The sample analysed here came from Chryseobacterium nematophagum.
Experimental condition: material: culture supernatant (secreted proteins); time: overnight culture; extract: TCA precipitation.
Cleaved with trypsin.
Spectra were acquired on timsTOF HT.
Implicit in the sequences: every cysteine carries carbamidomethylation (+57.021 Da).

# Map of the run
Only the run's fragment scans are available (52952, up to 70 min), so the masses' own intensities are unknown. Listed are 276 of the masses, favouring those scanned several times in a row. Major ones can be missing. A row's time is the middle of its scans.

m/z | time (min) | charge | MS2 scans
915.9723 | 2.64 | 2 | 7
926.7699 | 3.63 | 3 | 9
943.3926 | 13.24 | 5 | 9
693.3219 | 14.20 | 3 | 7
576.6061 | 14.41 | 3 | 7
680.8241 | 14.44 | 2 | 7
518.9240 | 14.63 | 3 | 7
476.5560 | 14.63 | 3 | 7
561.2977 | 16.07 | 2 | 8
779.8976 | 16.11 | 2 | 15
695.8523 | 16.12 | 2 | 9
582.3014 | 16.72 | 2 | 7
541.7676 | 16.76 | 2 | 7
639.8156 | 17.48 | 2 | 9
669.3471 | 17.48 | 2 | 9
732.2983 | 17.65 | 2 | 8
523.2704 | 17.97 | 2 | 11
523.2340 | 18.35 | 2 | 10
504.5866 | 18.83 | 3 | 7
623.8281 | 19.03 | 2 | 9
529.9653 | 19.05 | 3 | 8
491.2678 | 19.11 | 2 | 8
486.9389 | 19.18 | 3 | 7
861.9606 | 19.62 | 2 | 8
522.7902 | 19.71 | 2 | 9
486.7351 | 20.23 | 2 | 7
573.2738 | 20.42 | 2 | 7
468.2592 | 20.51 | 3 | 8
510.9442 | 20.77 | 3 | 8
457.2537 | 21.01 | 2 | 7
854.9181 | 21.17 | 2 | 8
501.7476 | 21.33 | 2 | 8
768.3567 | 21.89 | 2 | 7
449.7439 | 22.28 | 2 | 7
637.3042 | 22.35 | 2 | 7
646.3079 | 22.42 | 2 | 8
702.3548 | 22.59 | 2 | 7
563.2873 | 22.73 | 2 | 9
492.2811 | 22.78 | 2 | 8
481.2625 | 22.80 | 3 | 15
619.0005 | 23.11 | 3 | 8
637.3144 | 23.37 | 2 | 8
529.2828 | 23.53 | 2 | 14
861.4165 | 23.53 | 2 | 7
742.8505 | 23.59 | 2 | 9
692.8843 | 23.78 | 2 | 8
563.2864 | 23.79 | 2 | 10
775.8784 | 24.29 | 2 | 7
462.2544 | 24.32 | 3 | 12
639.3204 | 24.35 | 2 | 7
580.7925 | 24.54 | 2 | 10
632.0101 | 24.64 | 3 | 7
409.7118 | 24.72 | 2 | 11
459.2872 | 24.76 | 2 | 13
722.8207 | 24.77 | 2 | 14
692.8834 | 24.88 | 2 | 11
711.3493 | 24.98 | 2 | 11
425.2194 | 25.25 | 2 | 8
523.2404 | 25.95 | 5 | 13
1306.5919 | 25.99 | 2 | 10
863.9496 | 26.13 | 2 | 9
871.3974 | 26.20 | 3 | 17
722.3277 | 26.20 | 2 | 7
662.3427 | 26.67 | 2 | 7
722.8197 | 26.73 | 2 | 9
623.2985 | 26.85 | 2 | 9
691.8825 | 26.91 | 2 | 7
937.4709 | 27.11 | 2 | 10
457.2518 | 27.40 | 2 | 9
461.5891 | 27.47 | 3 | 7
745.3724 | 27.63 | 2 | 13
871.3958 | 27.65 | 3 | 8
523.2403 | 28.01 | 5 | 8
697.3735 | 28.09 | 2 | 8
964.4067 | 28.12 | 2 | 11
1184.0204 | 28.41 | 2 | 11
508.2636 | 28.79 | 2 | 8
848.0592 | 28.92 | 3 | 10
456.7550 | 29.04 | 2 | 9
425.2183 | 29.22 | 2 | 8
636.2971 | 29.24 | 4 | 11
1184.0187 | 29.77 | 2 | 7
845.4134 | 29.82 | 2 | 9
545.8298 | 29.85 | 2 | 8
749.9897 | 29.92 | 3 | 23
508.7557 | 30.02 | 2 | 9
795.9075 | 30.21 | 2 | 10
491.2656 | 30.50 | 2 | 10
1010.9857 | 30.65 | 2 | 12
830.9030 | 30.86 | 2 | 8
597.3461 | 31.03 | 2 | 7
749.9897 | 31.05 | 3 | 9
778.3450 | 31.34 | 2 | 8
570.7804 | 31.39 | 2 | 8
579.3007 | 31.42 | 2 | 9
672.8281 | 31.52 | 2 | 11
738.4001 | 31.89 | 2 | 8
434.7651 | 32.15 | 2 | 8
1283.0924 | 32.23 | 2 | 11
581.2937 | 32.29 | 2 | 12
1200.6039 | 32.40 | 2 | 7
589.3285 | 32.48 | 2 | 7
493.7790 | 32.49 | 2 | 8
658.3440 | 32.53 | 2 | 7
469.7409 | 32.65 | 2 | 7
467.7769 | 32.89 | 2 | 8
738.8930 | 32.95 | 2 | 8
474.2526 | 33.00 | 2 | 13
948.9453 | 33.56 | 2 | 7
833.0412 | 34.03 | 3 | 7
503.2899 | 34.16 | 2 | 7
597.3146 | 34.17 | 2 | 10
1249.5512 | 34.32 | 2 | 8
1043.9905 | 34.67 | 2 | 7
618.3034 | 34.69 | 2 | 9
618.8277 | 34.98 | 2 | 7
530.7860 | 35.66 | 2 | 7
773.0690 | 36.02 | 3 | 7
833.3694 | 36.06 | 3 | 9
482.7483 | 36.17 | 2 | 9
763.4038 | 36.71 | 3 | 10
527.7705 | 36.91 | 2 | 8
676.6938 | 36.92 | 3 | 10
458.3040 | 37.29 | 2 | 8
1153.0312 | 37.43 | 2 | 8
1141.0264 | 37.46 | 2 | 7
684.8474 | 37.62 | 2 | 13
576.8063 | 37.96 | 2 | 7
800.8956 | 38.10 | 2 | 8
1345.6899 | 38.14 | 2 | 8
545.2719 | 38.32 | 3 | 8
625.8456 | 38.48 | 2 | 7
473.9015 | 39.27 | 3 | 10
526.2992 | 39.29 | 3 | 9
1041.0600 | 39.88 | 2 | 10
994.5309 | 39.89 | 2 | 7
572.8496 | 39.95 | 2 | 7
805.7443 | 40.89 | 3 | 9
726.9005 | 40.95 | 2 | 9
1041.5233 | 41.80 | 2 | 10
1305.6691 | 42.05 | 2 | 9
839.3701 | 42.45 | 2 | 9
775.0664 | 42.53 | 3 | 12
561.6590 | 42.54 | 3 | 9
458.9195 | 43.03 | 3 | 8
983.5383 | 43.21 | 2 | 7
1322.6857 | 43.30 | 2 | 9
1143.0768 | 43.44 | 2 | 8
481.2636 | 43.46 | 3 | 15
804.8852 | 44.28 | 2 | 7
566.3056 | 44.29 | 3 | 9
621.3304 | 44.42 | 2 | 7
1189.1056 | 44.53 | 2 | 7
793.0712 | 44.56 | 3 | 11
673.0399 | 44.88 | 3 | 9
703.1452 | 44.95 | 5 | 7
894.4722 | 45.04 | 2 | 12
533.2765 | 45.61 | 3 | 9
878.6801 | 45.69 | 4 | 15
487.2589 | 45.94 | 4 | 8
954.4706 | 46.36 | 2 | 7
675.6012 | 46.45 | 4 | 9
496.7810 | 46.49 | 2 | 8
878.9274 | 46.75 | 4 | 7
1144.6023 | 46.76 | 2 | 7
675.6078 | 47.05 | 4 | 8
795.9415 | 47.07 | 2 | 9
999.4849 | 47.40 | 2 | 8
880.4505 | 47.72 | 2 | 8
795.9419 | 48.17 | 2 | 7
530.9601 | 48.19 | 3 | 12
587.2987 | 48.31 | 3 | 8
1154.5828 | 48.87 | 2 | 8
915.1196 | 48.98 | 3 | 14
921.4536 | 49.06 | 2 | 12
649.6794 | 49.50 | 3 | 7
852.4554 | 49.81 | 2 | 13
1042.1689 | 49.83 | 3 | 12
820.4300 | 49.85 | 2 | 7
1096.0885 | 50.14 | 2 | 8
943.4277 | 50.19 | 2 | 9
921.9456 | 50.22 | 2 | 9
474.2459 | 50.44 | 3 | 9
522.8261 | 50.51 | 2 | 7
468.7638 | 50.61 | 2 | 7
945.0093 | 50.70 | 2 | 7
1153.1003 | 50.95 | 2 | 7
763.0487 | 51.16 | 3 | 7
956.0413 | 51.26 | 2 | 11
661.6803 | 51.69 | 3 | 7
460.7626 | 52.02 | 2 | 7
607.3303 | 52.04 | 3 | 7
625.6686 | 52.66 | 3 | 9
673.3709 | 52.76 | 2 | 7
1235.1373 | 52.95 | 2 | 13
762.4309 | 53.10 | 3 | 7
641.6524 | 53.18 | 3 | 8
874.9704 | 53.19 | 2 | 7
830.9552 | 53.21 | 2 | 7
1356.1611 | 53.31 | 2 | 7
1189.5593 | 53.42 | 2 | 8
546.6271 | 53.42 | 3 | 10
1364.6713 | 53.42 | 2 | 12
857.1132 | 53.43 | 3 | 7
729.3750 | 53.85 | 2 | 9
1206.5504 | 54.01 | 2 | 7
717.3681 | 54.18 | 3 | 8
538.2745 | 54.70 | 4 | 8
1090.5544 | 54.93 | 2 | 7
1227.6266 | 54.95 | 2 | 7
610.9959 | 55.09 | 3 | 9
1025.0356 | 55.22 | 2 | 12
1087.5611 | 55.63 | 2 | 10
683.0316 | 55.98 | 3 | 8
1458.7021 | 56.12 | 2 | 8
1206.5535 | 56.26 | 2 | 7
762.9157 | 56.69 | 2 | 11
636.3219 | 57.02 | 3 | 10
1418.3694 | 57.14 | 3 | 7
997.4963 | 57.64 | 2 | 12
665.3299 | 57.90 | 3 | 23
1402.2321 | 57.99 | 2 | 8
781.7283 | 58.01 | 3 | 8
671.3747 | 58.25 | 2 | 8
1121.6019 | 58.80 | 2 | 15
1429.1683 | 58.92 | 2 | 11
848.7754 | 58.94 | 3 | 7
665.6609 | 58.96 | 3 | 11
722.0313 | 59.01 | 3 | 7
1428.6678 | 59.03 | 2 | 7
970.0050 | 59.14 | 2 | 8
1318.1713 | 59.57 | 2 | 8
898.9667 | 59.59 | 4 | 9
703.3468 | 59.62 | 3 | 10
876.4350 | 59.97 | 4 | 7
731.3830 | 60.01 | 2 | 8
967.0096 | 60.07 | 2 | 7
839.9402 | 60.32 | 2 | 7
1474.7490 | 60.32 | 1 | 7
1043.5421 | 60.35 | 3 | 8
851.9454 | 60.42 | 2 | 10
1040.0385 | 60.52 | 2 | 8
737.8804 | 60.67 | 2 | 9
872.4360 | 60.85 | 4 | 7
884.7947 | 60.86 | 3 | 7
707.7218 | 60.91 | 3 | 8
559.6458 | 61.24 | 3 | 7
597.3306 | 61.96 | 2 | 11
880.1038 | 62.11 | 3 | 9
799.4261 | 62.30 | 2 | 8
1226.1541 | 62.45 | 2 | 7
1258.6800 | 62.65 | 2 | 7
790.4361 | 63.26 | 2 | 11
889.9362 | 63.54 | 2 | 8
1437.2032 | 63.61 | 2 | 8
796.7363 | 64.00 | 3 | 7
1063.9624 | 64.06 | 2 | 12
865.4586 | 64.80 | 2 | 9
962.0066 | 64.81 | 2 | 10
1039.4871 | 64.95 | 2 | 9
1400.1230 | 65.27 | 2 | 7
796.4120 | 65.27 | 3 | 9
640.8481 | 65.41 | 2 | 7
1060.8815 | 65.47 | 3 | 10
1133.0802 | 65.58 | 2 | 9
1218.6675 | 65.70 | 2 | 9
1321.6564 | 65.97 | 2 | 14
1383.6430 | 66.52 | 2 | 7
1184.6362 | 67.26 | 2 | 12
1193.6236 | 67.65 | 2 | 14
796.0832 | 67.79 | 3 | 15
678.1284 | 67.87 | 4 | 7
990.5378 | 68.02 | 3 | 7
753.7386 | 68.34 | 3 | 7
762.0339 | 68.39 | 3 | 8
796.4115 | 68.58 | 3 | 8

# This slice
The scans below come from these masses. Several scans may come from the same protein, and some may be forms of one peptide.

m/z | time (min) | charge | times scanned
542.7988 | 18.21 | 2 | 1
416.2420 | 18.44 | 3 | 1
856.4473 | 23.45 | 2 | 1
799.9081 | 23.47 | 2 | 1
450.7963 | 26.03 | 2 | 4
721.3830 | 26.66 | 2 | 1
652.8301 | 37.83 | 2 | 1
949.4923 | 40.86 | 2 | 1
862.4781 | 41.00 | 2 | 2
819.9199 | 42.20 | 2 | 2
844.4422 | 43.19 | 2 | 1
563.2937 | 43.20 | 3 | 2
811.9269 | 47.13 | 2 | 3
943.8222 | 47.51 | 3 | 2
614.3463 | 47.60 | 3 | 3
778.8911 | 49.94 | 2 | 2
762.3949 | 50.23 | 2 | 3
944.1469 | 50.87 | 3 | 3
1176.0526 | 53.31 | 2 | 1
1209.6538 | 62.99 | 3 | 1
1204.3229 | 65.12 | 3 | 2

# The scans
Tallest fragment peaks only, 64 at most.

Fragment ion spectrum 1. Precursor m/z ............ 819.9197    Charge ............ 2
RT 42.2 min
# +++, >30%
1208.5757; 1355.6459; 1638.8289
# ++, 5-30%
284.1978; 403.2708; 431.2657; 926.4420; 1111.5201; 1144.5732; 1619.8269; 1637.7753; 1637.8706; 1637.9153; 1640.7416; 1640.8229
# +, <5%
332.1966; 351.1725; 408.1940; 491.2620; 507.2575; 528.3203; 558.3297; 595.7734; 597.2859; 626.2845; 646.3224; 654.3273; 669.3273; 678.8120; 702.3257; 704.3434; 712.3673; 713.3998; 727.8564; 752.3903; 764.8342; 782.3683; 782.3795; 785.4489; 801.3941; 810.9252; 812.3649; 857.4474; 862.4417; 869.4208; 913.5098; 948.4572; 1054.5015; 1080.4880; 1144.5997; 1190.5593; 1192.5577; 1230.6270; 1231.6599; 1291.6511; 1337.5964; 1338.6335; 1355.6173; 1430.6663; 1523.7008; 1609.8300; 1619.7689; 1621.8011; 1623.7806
Fragment ions:
284.1978 → b(3)
351.1725 → y(3)
403.2708 → a(4)
408.1940 → y(4)
431.2657 → b(4)
507.2575 → y(5)
528.3203 → b(5)
654.3273 → y(6)
669.3273 → y(13)-H2O++
713.3998 → b(7)
727.8564 → y(14)++
782.3795 → y(7)
810.9252 → parent-H2O++
857.4474 → b(9)
862.4417 → y(9)-CH4SO
869.4208 → y(8)
926.4420 → y(9)
1054.5015 → y(10)
1111.5201 → y(11)
1144.5732 → y(12)-CH4SO
1190.5593 → y(12)-H2O
1208.5757 → y(12)
1231.6599 → b(12)
1291.6511 → y(13)-CH4SO
1338.6335 → y(13)-NH3
1355.6459 → y(13)
1638.8289 → parent
Leading candidate: ALVFPGQGSQFVGM(+15.99)GK [99%]
Source protein: Malonyl CoA-acyl carrier protein transacylase (fabD, A0A3M7LG60)

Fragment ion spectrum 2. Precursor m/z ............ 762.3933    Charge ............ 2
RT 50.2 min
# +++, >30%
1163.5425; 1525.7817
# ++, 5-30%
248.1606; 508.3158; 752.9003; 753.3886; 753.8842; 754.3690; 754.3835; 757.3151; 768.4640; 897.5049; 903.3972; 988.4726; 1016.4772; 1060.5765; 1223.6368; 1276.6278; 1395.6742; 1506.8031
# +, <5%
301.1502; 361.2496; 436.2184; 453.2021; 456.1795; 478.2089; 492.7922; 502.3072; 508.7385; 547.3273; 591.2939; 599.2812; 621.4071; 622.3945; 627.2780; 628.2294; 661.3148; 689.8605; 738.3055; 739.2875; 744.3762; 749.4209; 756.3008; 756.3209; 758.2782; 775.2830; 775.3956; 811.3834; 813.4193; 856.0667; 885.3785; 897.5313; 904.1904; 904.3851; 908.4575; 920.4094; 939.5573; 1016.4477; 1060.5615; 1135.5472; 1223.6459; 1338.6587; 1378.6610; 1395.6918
Fragment ions:
248.1606 → y(2)
301.1502 → b(3)
361.2496 → y(3)
456.1795 → internal YYE
508.3158 → y(4)
508.7385 → b(8)++
599.2812 → a(5)
621.4071 → y(5)
627.2780 → b(5)
661.3148 → y(10)-NH3++
738.3055 → b(6)-H2O
739.2875 → b(6)-NH3
753.3886 → parent-H2O++
753.8842 → parent-NH3++
754.3835 → parent-NH3++ iso1
756.3209 → b(6)
768.4640 → y(6)
885.3785 → b(7)-H2O
897.5049 → y(7)
903.3972 → b(7)
988.4726 → a(8)
1016.4772 → b(8)
1060.5765 → y(8)
1135.5472 → a(9)
1163.5425 → b(9)
1223.6368 → y(9)
1276.6278 → b(10)
1338.6587 → y(10)
1378.6610 → y(11)-NH3
1395.6918 → y(11)
Leading candidate: KGDYYEFLFLTK [99%]
Source protein: Fumarate hydratase class I (D1631_04175, A0A3M7TEX2)

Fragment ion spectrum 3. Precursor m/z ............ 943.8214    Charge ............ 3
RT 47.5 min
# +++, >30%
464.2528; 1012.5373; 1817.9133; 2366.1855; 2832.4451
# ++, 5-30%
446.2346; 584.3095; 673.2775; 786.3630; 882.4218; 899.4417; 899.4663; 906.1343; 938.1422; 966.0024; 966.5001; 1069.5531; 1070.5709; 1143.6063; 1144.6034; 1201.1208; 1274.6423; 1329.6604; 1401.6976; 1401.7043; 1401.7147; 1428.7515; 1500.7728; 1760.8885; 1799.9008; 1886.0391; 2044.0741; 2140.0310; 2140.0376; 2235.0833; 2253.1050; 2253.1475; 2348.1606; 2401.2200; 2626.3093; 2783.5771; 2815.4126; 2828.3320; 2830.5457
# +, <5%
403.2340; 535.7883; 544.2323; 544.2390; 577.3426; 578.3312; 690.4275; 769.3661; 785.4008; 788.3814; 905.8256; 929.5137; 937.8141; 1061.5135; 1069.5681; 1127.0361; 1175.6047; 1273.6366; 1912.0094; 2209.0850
Fragment ions:
464.2528 → y(4)
544.2390 → b(5)
577.3426 → y(5)
673.2775 → b(6)
690.4275 → y(6)
786.3630 → b(7)
882.4218 → b(8)-NH3
899.4417 → b(8)
937.8141 → parent-H2O+++
938.1422 → parent-NH3+++
966.0024 → y(18)++
966.5001 → y(18)++ iso1
1012.5373 → b(9)
1061.5135 → b(20)-H2O++
1069.5531 → b(10)
1070.5709 → y(20)-NH3++
1127.0361 → b(21)++
1143.6063 → y(21)++
1144.6034 → y(10)
1201.1208 → y(22)++
1273.6366 → y(11)
1329.6604 → b(12)
1401.6976 → y(13)
1428.7515 → b(13)
1500.7728 → y(14)
1760.8885 → y(16)
1799.9008 → y(17)-H2O
1817.9133 → y(17)
2044.0741 → y(19)
2140.0310 → b(20)
2235.0833 → b(21)-H2O
2253.1050 → b(21)
2348.1606 → b(22)-H2O
2366.1855 → b(22)
2401.2200 → y(22)
2626.3093 → b(24)
Leading candidate: NGEKDELILGPYVGAETDHTIIPYGK [99%]
Source protein: GAF domain-containing protein (D1631_13760, A0A3M7TH74)

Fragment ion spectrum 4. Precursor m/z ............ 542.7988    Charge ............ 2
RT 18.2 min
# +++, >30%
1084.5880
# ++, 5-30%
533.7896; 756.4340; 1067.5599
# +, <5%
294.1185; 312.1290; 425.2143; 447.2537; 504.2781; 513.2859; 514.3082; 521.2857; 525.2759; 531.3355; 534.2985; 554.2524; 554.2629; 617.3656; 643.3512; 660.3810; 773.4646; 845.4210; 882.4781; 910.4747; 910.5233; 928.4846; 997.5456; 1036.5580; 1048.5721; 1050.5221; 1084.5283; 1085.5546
Fragment ions:
294.1185 → b(3)-H2O
312.1290 → b(3)
425.2143 → b(4)
447.2537 → y(7)-NH3++
514.3082 → y(4)-NH3
531.3355 → y(4)
533.7896 → parent-H2O++
554.2524 → b(5)
643.3512 → y(5)-NH3
660.3810 → y(5)
756.4340 → y(6)-NH3
773.4646 → y(6)
882.4781 → a(8)
910.4747 → b(8)
910.5233 → y(7)
997.5456 → y(8)
1084.5880 → parent
Leading candidate: SSHLESLRR [99%]
Source protein: Fumarate hydratase class I (D1631_04175, A0A3M7TEX2)

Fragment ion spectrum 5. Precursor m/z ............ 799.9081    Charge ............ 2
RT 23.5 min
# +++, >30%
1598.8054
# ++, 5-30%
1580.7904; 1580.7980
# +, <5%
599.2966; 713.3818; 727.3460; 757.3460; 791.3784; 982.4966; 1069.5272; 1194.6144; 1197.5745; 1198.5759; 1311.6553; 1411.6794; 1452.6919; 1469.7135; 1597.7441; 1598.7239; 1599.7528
Fragment ions:
757.3460 → y(6)
982.4966 → y(8)
1069.5272 → y(9)
1194.6144 → b(11)
1198.5759 → y(10)
1311.6553 → y(11)
1452.6919 → b(13)
1598.8054 → parent
Leading candidate: SSILESPKHNTEEK [90%]
Source protein: GAF domain-containing protein (D1631_13760, A0A3M7TH74)

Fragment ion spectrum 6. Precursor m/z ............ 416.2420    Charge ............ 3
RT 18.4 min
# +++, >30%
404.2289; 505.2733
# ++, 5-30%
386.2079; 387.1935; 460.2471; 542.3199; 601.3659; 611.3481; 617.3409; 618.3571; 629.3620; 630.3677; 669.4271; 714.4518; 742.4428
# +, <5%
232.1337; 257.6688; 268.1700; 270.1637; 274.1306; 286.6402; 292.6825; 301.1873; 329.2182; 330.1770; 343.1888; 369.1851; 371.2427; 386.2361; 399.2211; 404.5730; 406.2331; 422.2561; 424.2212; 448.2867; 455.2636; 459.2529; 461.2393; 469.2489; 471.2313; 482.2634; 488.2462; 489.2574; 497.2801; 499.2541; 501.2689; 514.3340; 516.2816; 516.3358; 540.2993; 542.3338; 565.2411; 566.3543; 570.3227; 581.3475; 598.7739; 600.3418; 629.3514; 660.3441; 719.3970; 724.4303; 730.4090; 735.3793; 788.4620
Fragment ions:
330.1770 → y(3)-NH3
386.2079 → y(4)-H2O
387.1935 → y(4)-NH3
399.2211 → internal DGII
404.2289 → y(4)
422.2561 → b(8)++
459.2529 → b(4)
488.2462 → y(5)-NH3
499.2541 → b(5)-NH3
505.2733 → y(5)
516.2816 → b(5)
600.3418 → y(6)-H2O
601.3659 → a(6)
611.3481 → b(6)-H2O
618.3571 → y(6)
629.3620 → b(6)
714.4518 → a(7)
724.4303 → b(7)-H2O
742.4428 → b(7)
788.4620 → y(8)
Leading candidate: SKKDGIITGTAR [90%]
Source protein: PaaI family thioesterase (D1631_08010, A0A3M7TI49)

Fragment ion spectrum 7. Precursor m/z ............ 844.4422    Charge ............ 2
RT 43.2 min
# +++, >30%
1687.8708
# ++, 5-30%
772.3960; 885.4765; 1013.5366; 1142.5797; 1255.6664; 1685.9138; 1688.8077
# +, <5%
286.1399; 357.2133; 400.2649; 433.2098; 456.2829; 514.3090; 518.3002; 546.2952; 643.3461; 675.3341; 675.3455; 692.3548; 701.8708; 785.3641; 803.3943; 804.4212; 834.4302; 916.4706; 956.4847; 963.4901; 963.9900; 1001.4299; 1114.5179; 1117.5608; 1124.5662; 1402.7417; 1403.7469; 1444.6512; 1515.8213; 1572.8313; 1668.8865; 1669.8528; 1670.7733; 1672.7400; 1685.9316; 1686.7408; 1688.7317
Fragment ions:
286.1399 → b(3)
400.2649 → y(3)
433.2098 → b(4)
514.3090 → y(4)
518.3002 → a(5)
546.2952 → b(5)
643.3461 → y(5)
675.3341 → b(6)
701.8708 → y(11)++
772.3960 → y(6)
803.3943 → b(7)
885.4765 → y(7)
916.4706 → b(8)
1013.5366 → y(8)
1124.5662 → y(9)-H2O
1142.5797 → y(9)
1255.6664 → y(10)
1402.7417 → y(11)
1515.8213 → y(12)
1572.8313 → y(13)
1687.8708 → parent
Leading candidate: DGIFLEQLEENPKR [99%]
Source protein: Fumarate hydratase class I (D1631_04175, A0A3M7TEX2)

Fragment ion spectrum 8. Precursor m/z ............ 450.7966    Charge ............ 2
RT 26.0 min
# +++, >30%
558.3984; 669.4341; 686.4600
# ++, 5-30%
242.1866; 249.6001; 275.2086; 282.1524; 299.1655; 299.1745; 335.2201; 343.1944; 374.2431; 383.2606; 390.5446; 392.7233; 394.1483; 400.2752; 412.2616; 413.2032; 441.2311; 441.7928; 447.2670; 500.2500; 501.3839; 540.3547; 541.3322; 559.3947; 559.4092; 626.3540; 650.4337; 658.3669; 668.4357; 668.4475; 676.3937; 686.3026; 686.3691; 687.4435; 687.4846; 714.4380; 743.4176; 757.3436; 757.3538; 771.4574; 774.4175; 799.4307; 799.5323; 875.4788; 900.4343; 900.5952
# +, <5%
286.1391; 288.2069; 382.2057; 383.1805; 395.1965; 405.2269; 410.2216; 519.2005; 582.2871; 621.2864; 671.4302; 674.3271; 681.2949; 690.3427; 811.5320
Fragment ions:
275.2086 → y(2)
299.1745 → internal LQG
335.2201 → y(6)-NH3++
343.1944 → b(3)
382.2057 → b(4)-H2O
400.2752 → y(7)++
441.7928 → parent-H2O++
501.3839 → y(4)
558.3984 → y(5)
669.4341 → y(6)-NH3
686.4600 → y(6)
799.5323 → y(7)
900.5952 → parent
Leading candidate: TLQGLIKK [99%]
Source protein: Malonyl CoA-acyl carrier protein transacylase (fabD, A0A3M7LG60)

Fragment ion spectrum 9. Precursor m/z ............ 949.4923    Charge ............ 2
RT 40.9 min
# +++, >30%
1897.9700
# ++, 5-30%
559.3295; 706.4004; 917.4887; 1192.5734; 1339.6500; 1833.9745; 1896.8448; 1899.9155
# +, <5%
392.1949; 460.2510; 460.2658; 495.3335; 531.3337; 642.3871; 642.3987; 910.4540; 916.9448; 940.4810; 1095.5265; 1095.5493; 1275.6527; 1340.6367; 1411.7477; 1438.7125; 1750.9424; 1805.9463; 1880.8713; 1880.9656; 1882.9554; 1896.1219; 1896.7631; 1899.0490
Fragment ions:
392.1949 → y(4)
460.2658 → b(4)
495.3335 → b(5)-CH4SO
531.3337 → a(5)
559.3295 → b(5)
642.3987 → b(6)-CH4SO
706.4004 → b(6)
910.4540 → y(9)
917.4887 → parent-CH4SO++
940.4810 → parent-H2O++
1095.5265 → y(11)
1192.5734 → y(12)
1339.6500 → y(13)
1438.7125 → y(14)
1750.9424 → y(17)
1897.9700 → parent
Leading candidate: M(+15.99)KALVFPGQGSQFVGMGK [90%]
Source protein: Malonyl CoA-acyl carrier protein transacylase (fabD, A0A3M7LG60)

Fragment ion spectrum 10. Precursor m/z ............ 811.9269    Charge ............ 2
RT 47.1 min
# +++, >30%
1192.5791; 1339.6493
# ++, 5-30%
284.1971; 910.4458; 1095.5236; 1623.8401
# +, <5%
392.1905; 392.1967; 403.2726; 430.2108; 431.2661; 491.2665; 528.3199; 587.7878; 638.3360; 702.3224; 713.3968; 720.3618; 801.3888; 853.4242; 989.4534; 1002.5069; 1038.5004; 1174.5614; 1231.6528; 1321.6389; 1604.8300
Compared with scan 1, the neutral mass is about 15.99 Da lighter. Shared peaks include scan 1's b(3), b(4), b(5), b(7) and b(12). Moved by the same mass: that scan's y(5) to 491.2665, y(6) to 638.3360, y(8) to 853.4242, y(9) to 910.4458, y(10) to 1038.5004.
Fragment ions:
284.1971 → b(3)
392.1967 → y(4)
403.2726 → a(4)
430.2108 → internal FPGQ
431.2661 → b(4)
491.2665 → y(5)
528.3199 → b(5)
587.7878 → y(12)-H2O++
638.3360 → y(6)
713.3968 → b(7)
853.4242 → y(8)
910.4458 → y(9)
1038.5004 → y(10)
1095.5236 → y(11)
1174.5614 → y(12)-H2O
1192.5791 → y(12)
1231.6528 → b(12)
1321.6389 → y(13)-H2O
1339.6493 → y(13)
Leading candidate: ALVFPGQGSQFVGMGK [99%]
Source protein: Malonyl CoA-acyl carrier protein transacylase (fabD, A0A3M7LG60)

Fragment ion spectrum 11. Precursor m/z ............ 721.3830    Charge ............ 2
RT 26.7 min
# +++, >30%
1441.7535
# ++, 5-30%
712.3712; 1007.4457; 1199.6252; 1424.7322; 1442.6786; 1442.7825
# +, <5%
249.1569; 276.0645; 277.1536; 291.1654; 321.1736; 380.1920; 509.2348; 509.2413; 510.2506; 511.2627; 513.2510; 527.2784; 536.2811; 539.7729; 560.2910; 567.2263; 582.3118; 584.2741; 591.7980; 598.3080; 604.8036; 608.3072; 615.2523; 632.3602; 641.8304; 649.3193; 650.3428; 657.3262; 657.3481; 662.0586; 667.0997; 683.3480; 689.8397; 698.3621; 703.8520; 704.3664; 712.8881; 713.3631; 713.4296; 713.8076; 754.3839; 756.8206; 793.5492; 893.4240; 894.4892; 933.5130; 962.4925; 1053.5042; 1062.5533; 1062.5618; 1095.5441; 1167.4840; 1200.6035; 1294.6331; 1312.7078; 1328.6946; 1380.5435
Fragment ions:
291.1654 → y(3)
380.1920 → b(3)
509.2348 → b(4)
591.7980 → y(10)-NH3++
604.8036 → b(10)++
712.3712 → parent-H2O++
933.5130 → y(8)
1062.5618 → y(9)
1199.6252 → y(10)
1312.7078 → y(11)
Leading candidate: ELHEIRPFEGSK [99%]
Source protein: Histidine ammonia-lyase (hutH, A0A3M7LDX7)

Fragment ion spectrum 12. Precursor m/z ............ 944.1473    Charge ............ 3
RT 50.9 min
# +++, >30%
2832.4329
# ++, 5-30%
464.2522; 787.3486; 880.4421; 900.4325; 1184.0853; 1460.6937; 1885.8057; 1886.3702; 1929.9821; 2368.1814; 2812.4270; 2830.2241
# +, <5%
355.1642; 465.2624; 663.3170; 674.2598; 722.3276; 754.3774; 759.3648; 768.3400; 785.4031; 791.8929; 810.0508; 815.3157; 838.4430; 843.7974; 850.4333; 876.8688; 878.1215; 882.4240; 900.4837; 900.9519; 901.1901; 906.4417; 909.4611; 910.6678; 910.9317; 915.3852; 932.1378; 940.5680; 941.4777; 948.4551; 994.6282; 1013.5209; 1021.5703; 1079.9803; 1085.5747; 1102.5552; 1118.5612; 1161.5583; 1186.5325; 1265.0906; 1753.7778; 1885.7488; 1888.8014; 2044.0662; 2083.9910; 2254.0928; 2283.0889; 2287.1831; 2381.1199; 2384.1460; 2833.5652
Relative to scan 3, this peptide measures about 0.98 Da heavier. The peaks in common include scan 3's y(4) and y(19). Shifted by that mass: that scan's b(6) to 674.2598, b(7) to 787.3486, b(8) to 900.4325, b(9) to 1013.5209, b(21) to 2254.0928.
Fragment ions:
464.2522 → y(4)
674.2598 → b(6)
787.3486 → b(7)
882.4240 → b(8)-H2O
900.4325 → b(8)
900.9519 → y(17)-NH3++
909.4611 → y(17)++
1013.5209 → b(9)
1184.0853 → b(22)++
2044.0662 → y(19)
2254.0928 → b(21)
Leading candidate: N(+0.98)GEKDELILGPYVGAETDHTIIPYGK [55%]
Source protein: GAF domain-containing protein (D1631_13760, A0A3M7TH74), if the peptide is right

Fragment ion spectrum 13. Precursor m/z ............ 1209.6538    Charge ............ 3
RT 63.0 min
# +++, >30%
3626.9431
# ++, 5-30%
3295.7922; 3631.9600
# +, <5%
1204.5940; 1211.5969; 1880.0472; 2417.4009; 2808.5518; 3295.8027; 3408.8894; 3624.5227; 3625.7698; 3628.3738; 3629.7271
Fragment ions:
1880.0472 → y(17)
2808.5518 → y(26)
3295.7922 → y(30)
3408.8894 → y(31)
3626.9431 → parent
Leading candidate: AM(+15.99)IPVYQNITTTAIVDPDQIKENLISQLTGPVK [60%]
Source protein: Malonyl CoA-acyl carrier protein transacylase (fabD, A0A3M7LG60), if the peptide is right

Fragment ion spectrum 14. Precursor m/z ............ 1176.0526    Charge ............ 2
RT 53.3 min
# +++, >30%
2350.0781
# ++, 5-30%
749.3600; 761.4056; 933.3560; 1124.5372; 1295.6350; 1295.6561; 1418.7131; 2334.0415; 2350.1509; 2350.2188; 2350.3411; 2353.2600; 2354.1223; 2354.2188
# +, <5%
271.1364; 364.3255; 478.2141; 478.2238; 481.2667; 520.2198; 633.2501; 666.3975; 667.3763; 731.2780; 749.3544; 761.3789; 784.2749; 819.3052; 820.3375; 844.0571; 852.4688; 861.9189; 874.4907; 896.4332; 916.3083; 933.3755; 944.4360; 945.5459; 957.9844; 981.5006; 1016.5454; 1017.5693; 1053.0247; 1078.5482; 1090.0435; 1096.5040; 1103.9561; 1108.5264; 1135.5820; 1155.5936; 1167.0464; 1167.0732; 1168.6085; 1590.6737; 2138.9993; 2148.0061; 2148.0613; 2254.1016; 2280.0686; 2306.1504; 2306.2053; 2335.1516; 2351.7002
Fragment ions:
478.2141 → y(4)
633.2501 → b(6)
761.4056 → y(7)
819.3052 → b(8)
874.4907 → y(8)
933.3560 → b(9)
1167.0464 → parent-H2O++
1418.7131 → y(14)
1590.6737 → b(16)
Leading candidate: AMQAACDANPSSMAAILGLDDTK [90%]
Source protein: Malonyl CoA-acyl carrier protein transacylase (fabD, A0A3M7LG60)

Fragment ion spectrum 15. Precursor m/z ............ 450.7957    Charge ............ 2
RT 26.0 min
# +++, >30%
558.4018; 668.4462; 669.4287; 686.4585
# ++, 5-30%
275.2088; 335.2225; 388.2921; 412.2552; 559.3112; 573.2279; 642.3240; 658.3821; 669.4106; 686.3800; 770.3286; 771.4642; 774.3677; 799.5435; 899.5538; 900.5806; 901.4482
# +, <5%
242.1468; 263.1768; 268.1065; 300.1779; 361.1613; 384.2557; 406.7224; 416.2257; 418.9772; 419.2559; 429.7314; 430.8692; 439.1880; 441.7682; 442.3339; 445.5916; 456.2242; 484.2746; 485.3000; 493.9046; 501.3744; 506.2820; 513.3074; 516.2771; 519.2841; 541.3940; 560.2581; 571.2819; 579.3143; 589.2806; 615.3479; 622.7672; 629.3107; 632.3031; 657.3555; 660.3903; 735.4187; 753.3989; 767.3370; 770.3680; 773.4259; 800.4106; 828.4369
The same precursor as scan 8 and at about the same time. Shared peaks include that scan's y(2), y(4), y(5), y(6) and y(7).
Fragment ions:
275.2088 → y(2)
335.2225 → y(6)-NH3++
388.2921 → y(3)
412.2552 → internal LQGL
501.3744 → y(4)
513.3074 → b(5)
558.4018 → y(5)
669.4287 → y(6)-NH3
686.4585 → y(6)
799.5435 → y(7)
Leading candidate: TLQGLIKK [99%]
Source protein: Malonyl CoA-acyl carrier protein transacylase (fabD, A0A3M7LG60)

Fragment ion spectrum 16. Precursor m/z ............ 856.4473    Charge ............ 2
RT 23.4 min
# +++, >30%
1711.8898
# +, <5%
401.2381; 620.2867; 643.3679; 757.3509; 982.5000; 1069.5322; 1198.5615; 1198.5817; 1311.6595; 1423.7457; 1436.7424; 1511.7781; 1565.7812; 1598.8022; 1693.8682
Against scan 5, this peptide measures about 113.08 Da heavier. The peaks in common include scan 5's y(6), y(8), y(9), y(10) and y(11). Moved by the same mass: scan 5's b(13) to 1565.7812 (b(14) here).
Fragment ions:
401.2381 → b(4)
620.2867 → y(5)
643.3679 → b(6)
757.3509 → y(6)
982.5000 → y(8)
1069.5322 → y(9)
1198.5615 → y(10)
1311.6595 → y(11)
1436.7424 → b(13)
1511.7781 → y(13)
1565.7812 → b(14)
1598.8022 → y(14)
1711.8898 → parent
Leading candidate: LSSILESPKHNTEEK [99%]
Source protein: GAF domain-containing protein (D1631_13760, A0A3M7TH74)

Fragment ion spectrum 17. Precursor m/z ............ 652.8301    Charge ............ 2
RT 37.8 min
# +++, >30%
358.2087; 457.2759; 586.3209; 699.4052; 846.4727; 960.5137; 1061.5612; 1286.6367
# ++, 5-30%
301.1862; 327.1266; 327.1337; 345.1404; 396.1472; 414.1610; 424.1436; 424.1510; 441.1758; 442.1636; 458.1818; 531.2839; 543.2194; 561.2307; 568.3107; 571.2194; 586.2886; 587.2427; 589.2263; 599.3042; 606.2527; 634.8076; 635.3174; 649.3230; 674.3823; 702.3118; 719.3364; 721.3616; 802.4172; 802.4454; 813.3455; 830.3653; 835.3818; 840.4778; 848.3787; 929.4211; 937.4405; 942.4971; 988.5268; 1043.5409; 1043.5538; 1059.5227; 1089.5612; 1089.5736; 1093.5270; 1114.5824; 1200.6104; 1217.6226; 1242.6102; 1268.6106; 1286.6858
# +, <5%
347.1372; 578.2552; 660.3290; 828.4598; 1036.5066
Fragment ions:
301.1862 → y(3)
327.1266 → b(4)-H2O
345.1404 → b(4)
358.2087 → y(4)
441.1758 → b(5)-H2O
457.2759 → y(5)
531.2839 → y(10)++
568.3107 → y(6)-H2O
578.2552 → a(6)
586.3209 → y(6)
589.2263 → b(6)-NH3
606.2527 → b(6)
699.4052 → y(7)
702.3118 → b(7)-NH3
719.3364 → b(7)
828.4598 → y(8)-H2O
830.3653 → b(8)-H2O
846.4727 → y(8)
848.3787 → b(8)
942.4971 → y(9)-H2O
960.5137 → y(9)
1043.5538 → y(10)-H2O
1061.5612 → y(10)
1114.5824 → y(11)-H2O
Leading candidate: DGATNFIEVGPGK [99%]
Source protein: Malonyl CoA-acyl carrier protein transacylase (fabD, A0A3M7LG60)

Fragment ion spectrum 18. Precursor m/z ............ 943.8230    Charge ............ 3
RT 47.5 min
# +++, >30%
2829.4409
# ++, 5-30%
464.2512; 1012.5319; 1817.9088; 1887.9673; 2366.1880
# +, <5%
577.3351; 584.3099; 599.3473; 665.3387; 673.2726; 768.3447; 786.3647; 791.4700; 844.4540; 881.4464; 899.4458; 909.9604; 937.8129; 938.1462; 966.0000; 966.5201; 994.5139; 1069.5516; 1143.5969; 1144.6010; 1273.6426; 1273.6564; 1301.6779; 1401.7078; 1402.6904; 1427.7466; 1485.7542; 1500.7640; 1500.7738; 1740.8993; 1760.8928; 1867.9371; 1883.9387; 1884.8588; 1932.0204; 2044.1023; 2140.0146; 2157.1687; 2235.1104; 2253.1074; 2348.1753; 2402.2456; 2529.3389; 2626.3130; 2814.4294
The same precursor as scan 3 and at about the same time. Shared peaks include that scan's y(11), y(13), y(14), y(16), y(17), y(18)++, y(19) and y(21)++.
Fragment ions:
464.2512 → y(4)
577.3351 → y(5)
665.3387 → b(12)++
673.2726 → b(6)
768.3447 → b(7)-H2O
786.3647 → b(7)
791.4700 → y(7)
881.4464 → b(8)-H2O
899.4458 → b(8)
937.8129 → parent-H2O+++
938.1462 → parent-NH3+++
966.0000 → y(18)++
994.5139 → b(9)-H2O
1012.5319 → b(9)
1069.5516 → b(10)
1143.5969 → y(21)++
1144.6010 → y(10)
1273.6426 → y(11)
1401.7078 → y(13)
1485.7542 → b(14)
1500.7738 → y(14)
1760.8928 → y(16)
1817.9088 → y(17)
2044.1023 → y(19)
2140.0146 → b(20)
2157.1687 → y(20)
2235.1104 → b(21)-H2O
2253.1074 → b(21)
2348.1753 → b(22)-H2O
2366.1880 → b(22)
2529.3389 → y(23)
2626.3130 → b(24)
2829.4409 → parent
Leading candidate: NGEKDELILGPYVGAETDHTIIPYGK [99%]
Source protein: GAF domain-containing protein (D1631_13760, A0A3M7TH74)

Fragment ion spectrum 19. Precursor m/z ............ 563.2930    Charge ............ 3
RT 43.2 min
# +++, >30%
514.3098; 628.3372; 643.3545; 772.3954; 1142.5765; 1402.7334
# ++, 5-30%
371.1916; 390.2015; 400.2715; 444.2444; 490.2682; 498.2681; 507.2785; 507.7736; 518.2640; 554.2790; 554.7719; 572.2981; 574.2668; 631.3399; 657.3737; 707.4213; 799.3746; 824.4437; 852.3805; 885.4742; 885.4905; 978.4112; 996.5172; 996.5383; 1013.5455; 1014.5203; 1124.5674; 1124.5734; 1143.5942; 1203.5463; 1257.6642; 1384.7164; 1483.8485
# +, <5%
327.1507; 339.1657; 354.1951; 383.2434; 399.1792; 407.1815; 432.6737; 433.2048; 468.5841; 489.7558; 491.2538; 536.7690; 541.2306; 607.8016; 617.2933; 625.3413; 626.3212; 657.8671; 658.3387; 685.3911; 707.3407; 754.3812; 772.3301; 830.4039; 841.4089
Same neutral mass as scan 7, at another charge and at about the same time. The peaks in common include scan 7's y(3), y(4), y(5), y(6), y(7), y(8), y(9) and y(11).
Fragment ions:
371.1916 → internal LEQ
383.2434 → y(3)-NH3
390.2015 → internal FLE
400.2715 → y(3)
433.2048 → b(4)
498.2681 → y(8)-H2O++
507.2785 → y(8)++
514.3098 → y(4)
518.2640 → internal FLEQ
625.3413 → y(5)-H2O
626.3212 → y(5)-NH3
628.3372 → y(10)++
643.3545 → y(5)
754.3812 → y(6)-H2O
772.3954 → y(6)
885.4742 → y(7)
996.5172 → y(8)-NH3
1013.5455 → y(8)
1124.5674 → y(9)-H2O
1142.5765 → y(9)
1384.7164 → y(11)-H2O
1402.7334 → y(11)
Leading candidate: DGIFLEQLEENPKR [99%]
Source protein: Fumarate hydratase class I (D1631_04175, A0A3M7TEX2)

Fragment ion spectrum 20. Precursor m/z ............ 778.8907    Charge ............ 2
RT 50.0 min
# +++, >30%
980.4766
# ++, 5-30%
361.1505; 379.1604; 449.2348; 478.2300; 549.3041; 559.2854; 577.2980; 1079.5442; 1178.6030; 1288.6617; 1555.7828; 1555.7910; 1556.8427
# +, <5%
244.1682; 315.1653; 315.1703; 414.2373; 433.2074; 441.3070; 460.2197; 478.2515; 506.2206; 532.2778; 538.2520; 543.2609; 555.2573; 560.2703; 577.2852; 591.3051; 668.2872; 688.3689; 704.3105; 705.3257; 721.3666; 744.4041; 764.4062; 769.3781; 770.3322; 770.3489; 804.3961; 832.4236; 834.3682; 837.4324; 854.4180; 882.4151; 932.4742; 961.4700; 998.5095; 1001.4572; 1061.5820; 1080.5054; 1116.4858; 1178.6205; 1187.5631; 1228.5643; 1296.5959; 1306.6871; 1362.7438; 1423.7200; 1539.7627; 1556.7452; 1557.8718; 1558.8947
Fragment ions:
315.1653 → internal SQV
361.1505 → b(3)-H2O
379.1604 → b(3)
414.2373 → internal SQVV
433.2074 → y(7)-H2O++
460.2197 → b(4)-H2O
478.2300 → b(4)
538.2520 → y(4)
549.3041 → a(5)
559.2854 → b(5)-H2O
560.2703 → b(5)-NH3
577.2980 → b(5)
705.3257 → internal PLTMFD
770.3322 → y(6)
980.4766 → y(8)
1079.5442 → y(9)
1178.6205 → y(10)
1288.6617 → y(11)-H2O
Leading candidate: YSQVVPLTMFDEK [99%]
Source protein: Fumarate hydratase class I (D1631_04175, A0A3M7TEX2)

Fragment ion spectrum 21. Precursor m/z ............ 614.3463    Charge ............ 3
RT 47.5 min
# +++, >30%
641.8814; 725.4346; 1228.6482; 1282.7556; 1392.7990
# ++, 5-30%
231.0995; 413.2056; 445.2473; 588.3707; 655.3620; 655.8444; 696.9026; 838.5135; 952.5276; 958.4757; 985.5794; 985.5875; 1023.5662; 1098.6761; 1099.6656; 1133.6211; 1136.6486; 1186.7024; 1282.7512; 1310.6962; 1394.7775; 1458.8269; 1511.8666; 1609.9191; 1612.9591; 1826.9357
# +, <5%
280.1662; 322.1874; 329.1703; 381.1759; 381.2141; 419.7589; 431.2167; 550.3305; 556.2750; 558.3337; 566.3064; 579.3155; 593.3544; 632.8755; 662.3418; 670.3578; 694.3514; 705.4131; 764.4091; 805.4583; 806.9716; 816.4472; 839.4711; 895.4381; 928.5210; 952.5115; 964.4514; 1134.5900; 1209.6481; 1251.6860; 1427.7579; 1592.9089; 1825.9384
Fragment ions:
231.0995 → b(2)
413.2056 → b(4)-H2O
419.7589 → y(8)++
431.2167 → b(4)
445.2473 → internal PSIF
558.3337 → internal PSIFI
588.3707 → y(6)
593.3544 → y(11)++
632.8755 → y(12)-H2O++
641.8814 → y(12)++
662.3418 → b(12)-NH3++
696.9026 → y(13)-H2O++
725.4346 → y(7)
838.5135 → y(8)
985.5794 → y(9)
1098.6761 → y(10)
1282.7512 → y(12)
1392.7990 → y(13)-H2O
1511.8666 → y(14)
1592.9089 → y(15)-H2O
Leading candidate: TEVTQPSIFIHSVAALK [99%]
Source protein: Malonyl CoA-acyl carrier protein transacylase (fabD, A0A3M7LG60)

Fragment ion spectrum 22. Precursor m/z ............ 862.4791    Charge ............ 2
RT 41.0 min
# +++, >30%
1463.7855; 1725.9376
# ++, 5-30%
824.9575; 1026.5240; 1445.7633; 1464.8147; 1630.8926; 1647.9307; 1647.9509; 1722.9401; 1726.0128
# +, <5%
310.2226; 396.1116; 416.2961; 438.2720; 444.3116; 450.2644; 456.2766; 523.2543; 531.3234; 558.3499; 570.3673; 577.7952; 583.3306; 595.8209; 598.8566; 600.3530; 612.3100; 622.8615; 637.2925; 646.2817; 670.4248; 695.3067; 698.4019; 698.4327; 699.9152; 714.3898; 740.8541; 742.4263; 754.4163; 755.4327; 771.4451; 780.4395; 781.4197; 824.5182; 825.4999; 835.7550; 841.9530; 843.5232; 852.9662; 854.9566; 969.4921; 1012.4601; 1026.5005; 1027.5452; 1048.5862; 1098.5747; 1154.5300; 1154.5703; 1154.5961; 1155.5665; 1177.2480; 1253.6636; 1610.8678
Fragment ions:
416.2961 → y(3)
438.2720 → internal PIVQ
531.3234 → y(4)
570.3673 → b(5)
577.7952 → y(10)++
600.3530 → y(5)-H2O
670.4248 → a(6)
698.4327 → b(6)
755.4327 → b(7)
781.4197 → y(6)
969.4921 → y(8)
1026.5240 → y(9)
1154.5703 → y(10)
1253.6636 → y(11)
1445.7633 → y(13)-H2O
1463.7855 → y(13)
1610.8678 → y(14)
Leading candidate: LFPIVQGSTYSDLRK [99%]
Source protein: Queuine tRNA-ribosyltransferase (tgt, A0A3M7TC84)

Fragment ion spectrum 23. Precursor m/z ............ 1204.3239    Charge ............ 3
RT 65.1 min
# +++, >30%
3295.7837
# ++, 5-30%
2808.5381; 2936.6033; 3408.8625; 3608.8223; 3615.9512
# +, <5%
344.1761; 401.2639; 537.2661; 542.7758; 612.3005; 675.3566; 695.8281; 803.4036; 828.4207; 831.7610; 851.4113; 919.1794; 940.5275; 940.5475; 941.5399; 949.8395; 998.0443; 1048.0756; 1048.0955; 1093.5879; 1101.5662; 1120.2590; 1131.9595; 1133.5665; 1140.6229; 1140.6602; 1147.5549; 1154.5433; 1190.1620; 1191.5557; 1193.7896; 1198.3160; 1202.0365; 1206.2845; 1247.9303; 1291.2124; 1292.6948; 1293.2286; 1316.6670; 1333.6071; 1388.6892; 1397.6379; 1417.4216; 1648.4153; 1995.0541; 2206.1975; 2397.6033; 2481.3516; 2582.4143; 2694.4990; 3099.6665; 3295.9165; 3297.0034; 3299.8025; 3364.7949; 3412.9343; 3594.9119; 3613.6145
Fragment ions:
675.3566 → b(6)
940.5275 → y(17)++
998.0443 → y(18)++
1190.1620 → y(22)++
1198.3160 → parent-H2O+++
1291.2124 → y(24)++
1316.6670 → b(12)-NH3
2694.4990 → y(25)
2808.5381 → y(26)
2936.6033 → y(27)
3099.6665 → y(28)
3295.7837 → y(30)
3408.8625 → y(31)
Leading candidate: AMIPVYQNITTTAIVDPDQIKENLISQLTGPVK [90%]
Source protein: Malonyl CoA-acyl carrier protein transacylase (fabD, A0A3M7LG60)

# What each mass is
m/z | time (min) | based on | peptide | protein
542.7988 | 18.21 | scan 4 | SSHLESLRR | Fumarate hydratase class I (A0A3M7TEX2)
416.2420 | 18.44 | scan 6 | SKKDGIITGTAR | PaaI family thioesterase (A0A3M7TI49)
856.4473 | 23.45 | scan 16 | LSSILESPKHNTEEK | GAF domain-containing protein (A0A3M7TH74)
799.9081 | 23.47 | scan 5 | SSILESPKHNTEEK | GAF domain-containing protein (A0A3M7TH74)
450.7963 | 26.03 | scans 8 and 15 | TLQGLIKK | fabD
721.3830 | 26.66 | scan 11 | ELHEIRPFEGSK | hutH
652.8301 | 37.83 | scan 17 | DGATNFIEVGPGK | fabD
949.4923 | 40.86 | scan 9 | M(+15.99)KALVFPGQGSQFVGMGK | fabD
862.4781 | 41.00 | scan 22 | LFPIVQGSTYSDLRK | tgt
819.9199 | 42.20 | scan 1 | ALVFPGQGSQFVGM(+15.99)GK | fabD
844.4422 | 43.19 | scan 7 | DGIFLEQLEENPKR | Fumarate hydratase class I (A0A3M7TEX2)
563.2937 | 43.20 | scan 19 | DGIFLEQLEENPKR | Fumarate hydratase class I (A0A3M7TEX2)
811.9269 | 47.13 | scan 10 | ALVFPGQGSQFVGMGK | fabD
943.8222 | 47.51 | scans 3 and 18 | NGEKDELILGPYVGAETDHTIIPYGK | GAF domain-containing protein (A0A3M7TH74)
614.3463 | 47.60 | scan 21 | TEVTQPSIFIHSVAALK | fabD
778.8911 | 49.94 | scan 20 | YSQVVPLTMFDEK | Fumarate hydratase class I (A0A3M7TEX2)
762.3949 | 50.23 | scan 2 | KGDYYEFLFLTK | Fumarate hydratase class I (A0A3M7TEX2)
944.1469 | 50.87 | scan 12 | N(+0.98)GEKDELILGPYVGAETDHTIIPYGK (uncertain) | GAF domain-containing protein (A0A3M7TH74), if the peptide is right
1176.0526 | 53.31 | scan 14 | AMQAACDANPSSMAAILGLDDTK | fabD
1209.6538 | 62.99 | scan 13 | AM(+15.99)IPVYQNITTTAIVDPDQIKENLISQLTGPVK (uncertain) | fabD, if the peptide is right
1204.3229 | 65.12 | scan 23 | AMIPVYQNITTTAIVDPDQIKENLISQLTGPVK | fabD

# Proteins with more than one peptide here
- Scans 1, 8, 9, 10, 14, 15, 17, 21 and 23: 7 peptides of Malonyl CoA-acyl carrier protein transacylase (fabD, A0A3M7LG60). These scans cover residues 1-18, 57-73, 115-137, 217-249 and 260-280 of its 291 residues. Scan 13 may belong here too.
- Scans 2, 4, 7, 19 and 20: 4 peptides of Fumarate hydratase class I (D1631_04175, A0A3M7TEX2). These scans cover residues 61-69, 143-155, 171-182 and 328-341 of its 535 residues.
- Scans 3, 5, 16 and 18: 3 peptides of GAF domain-containing protein (D1631_13760, A0A3M7TH74). These scans cover residues 8-22 and 46-71 of its 149 residues. Scan 12 may belong here too.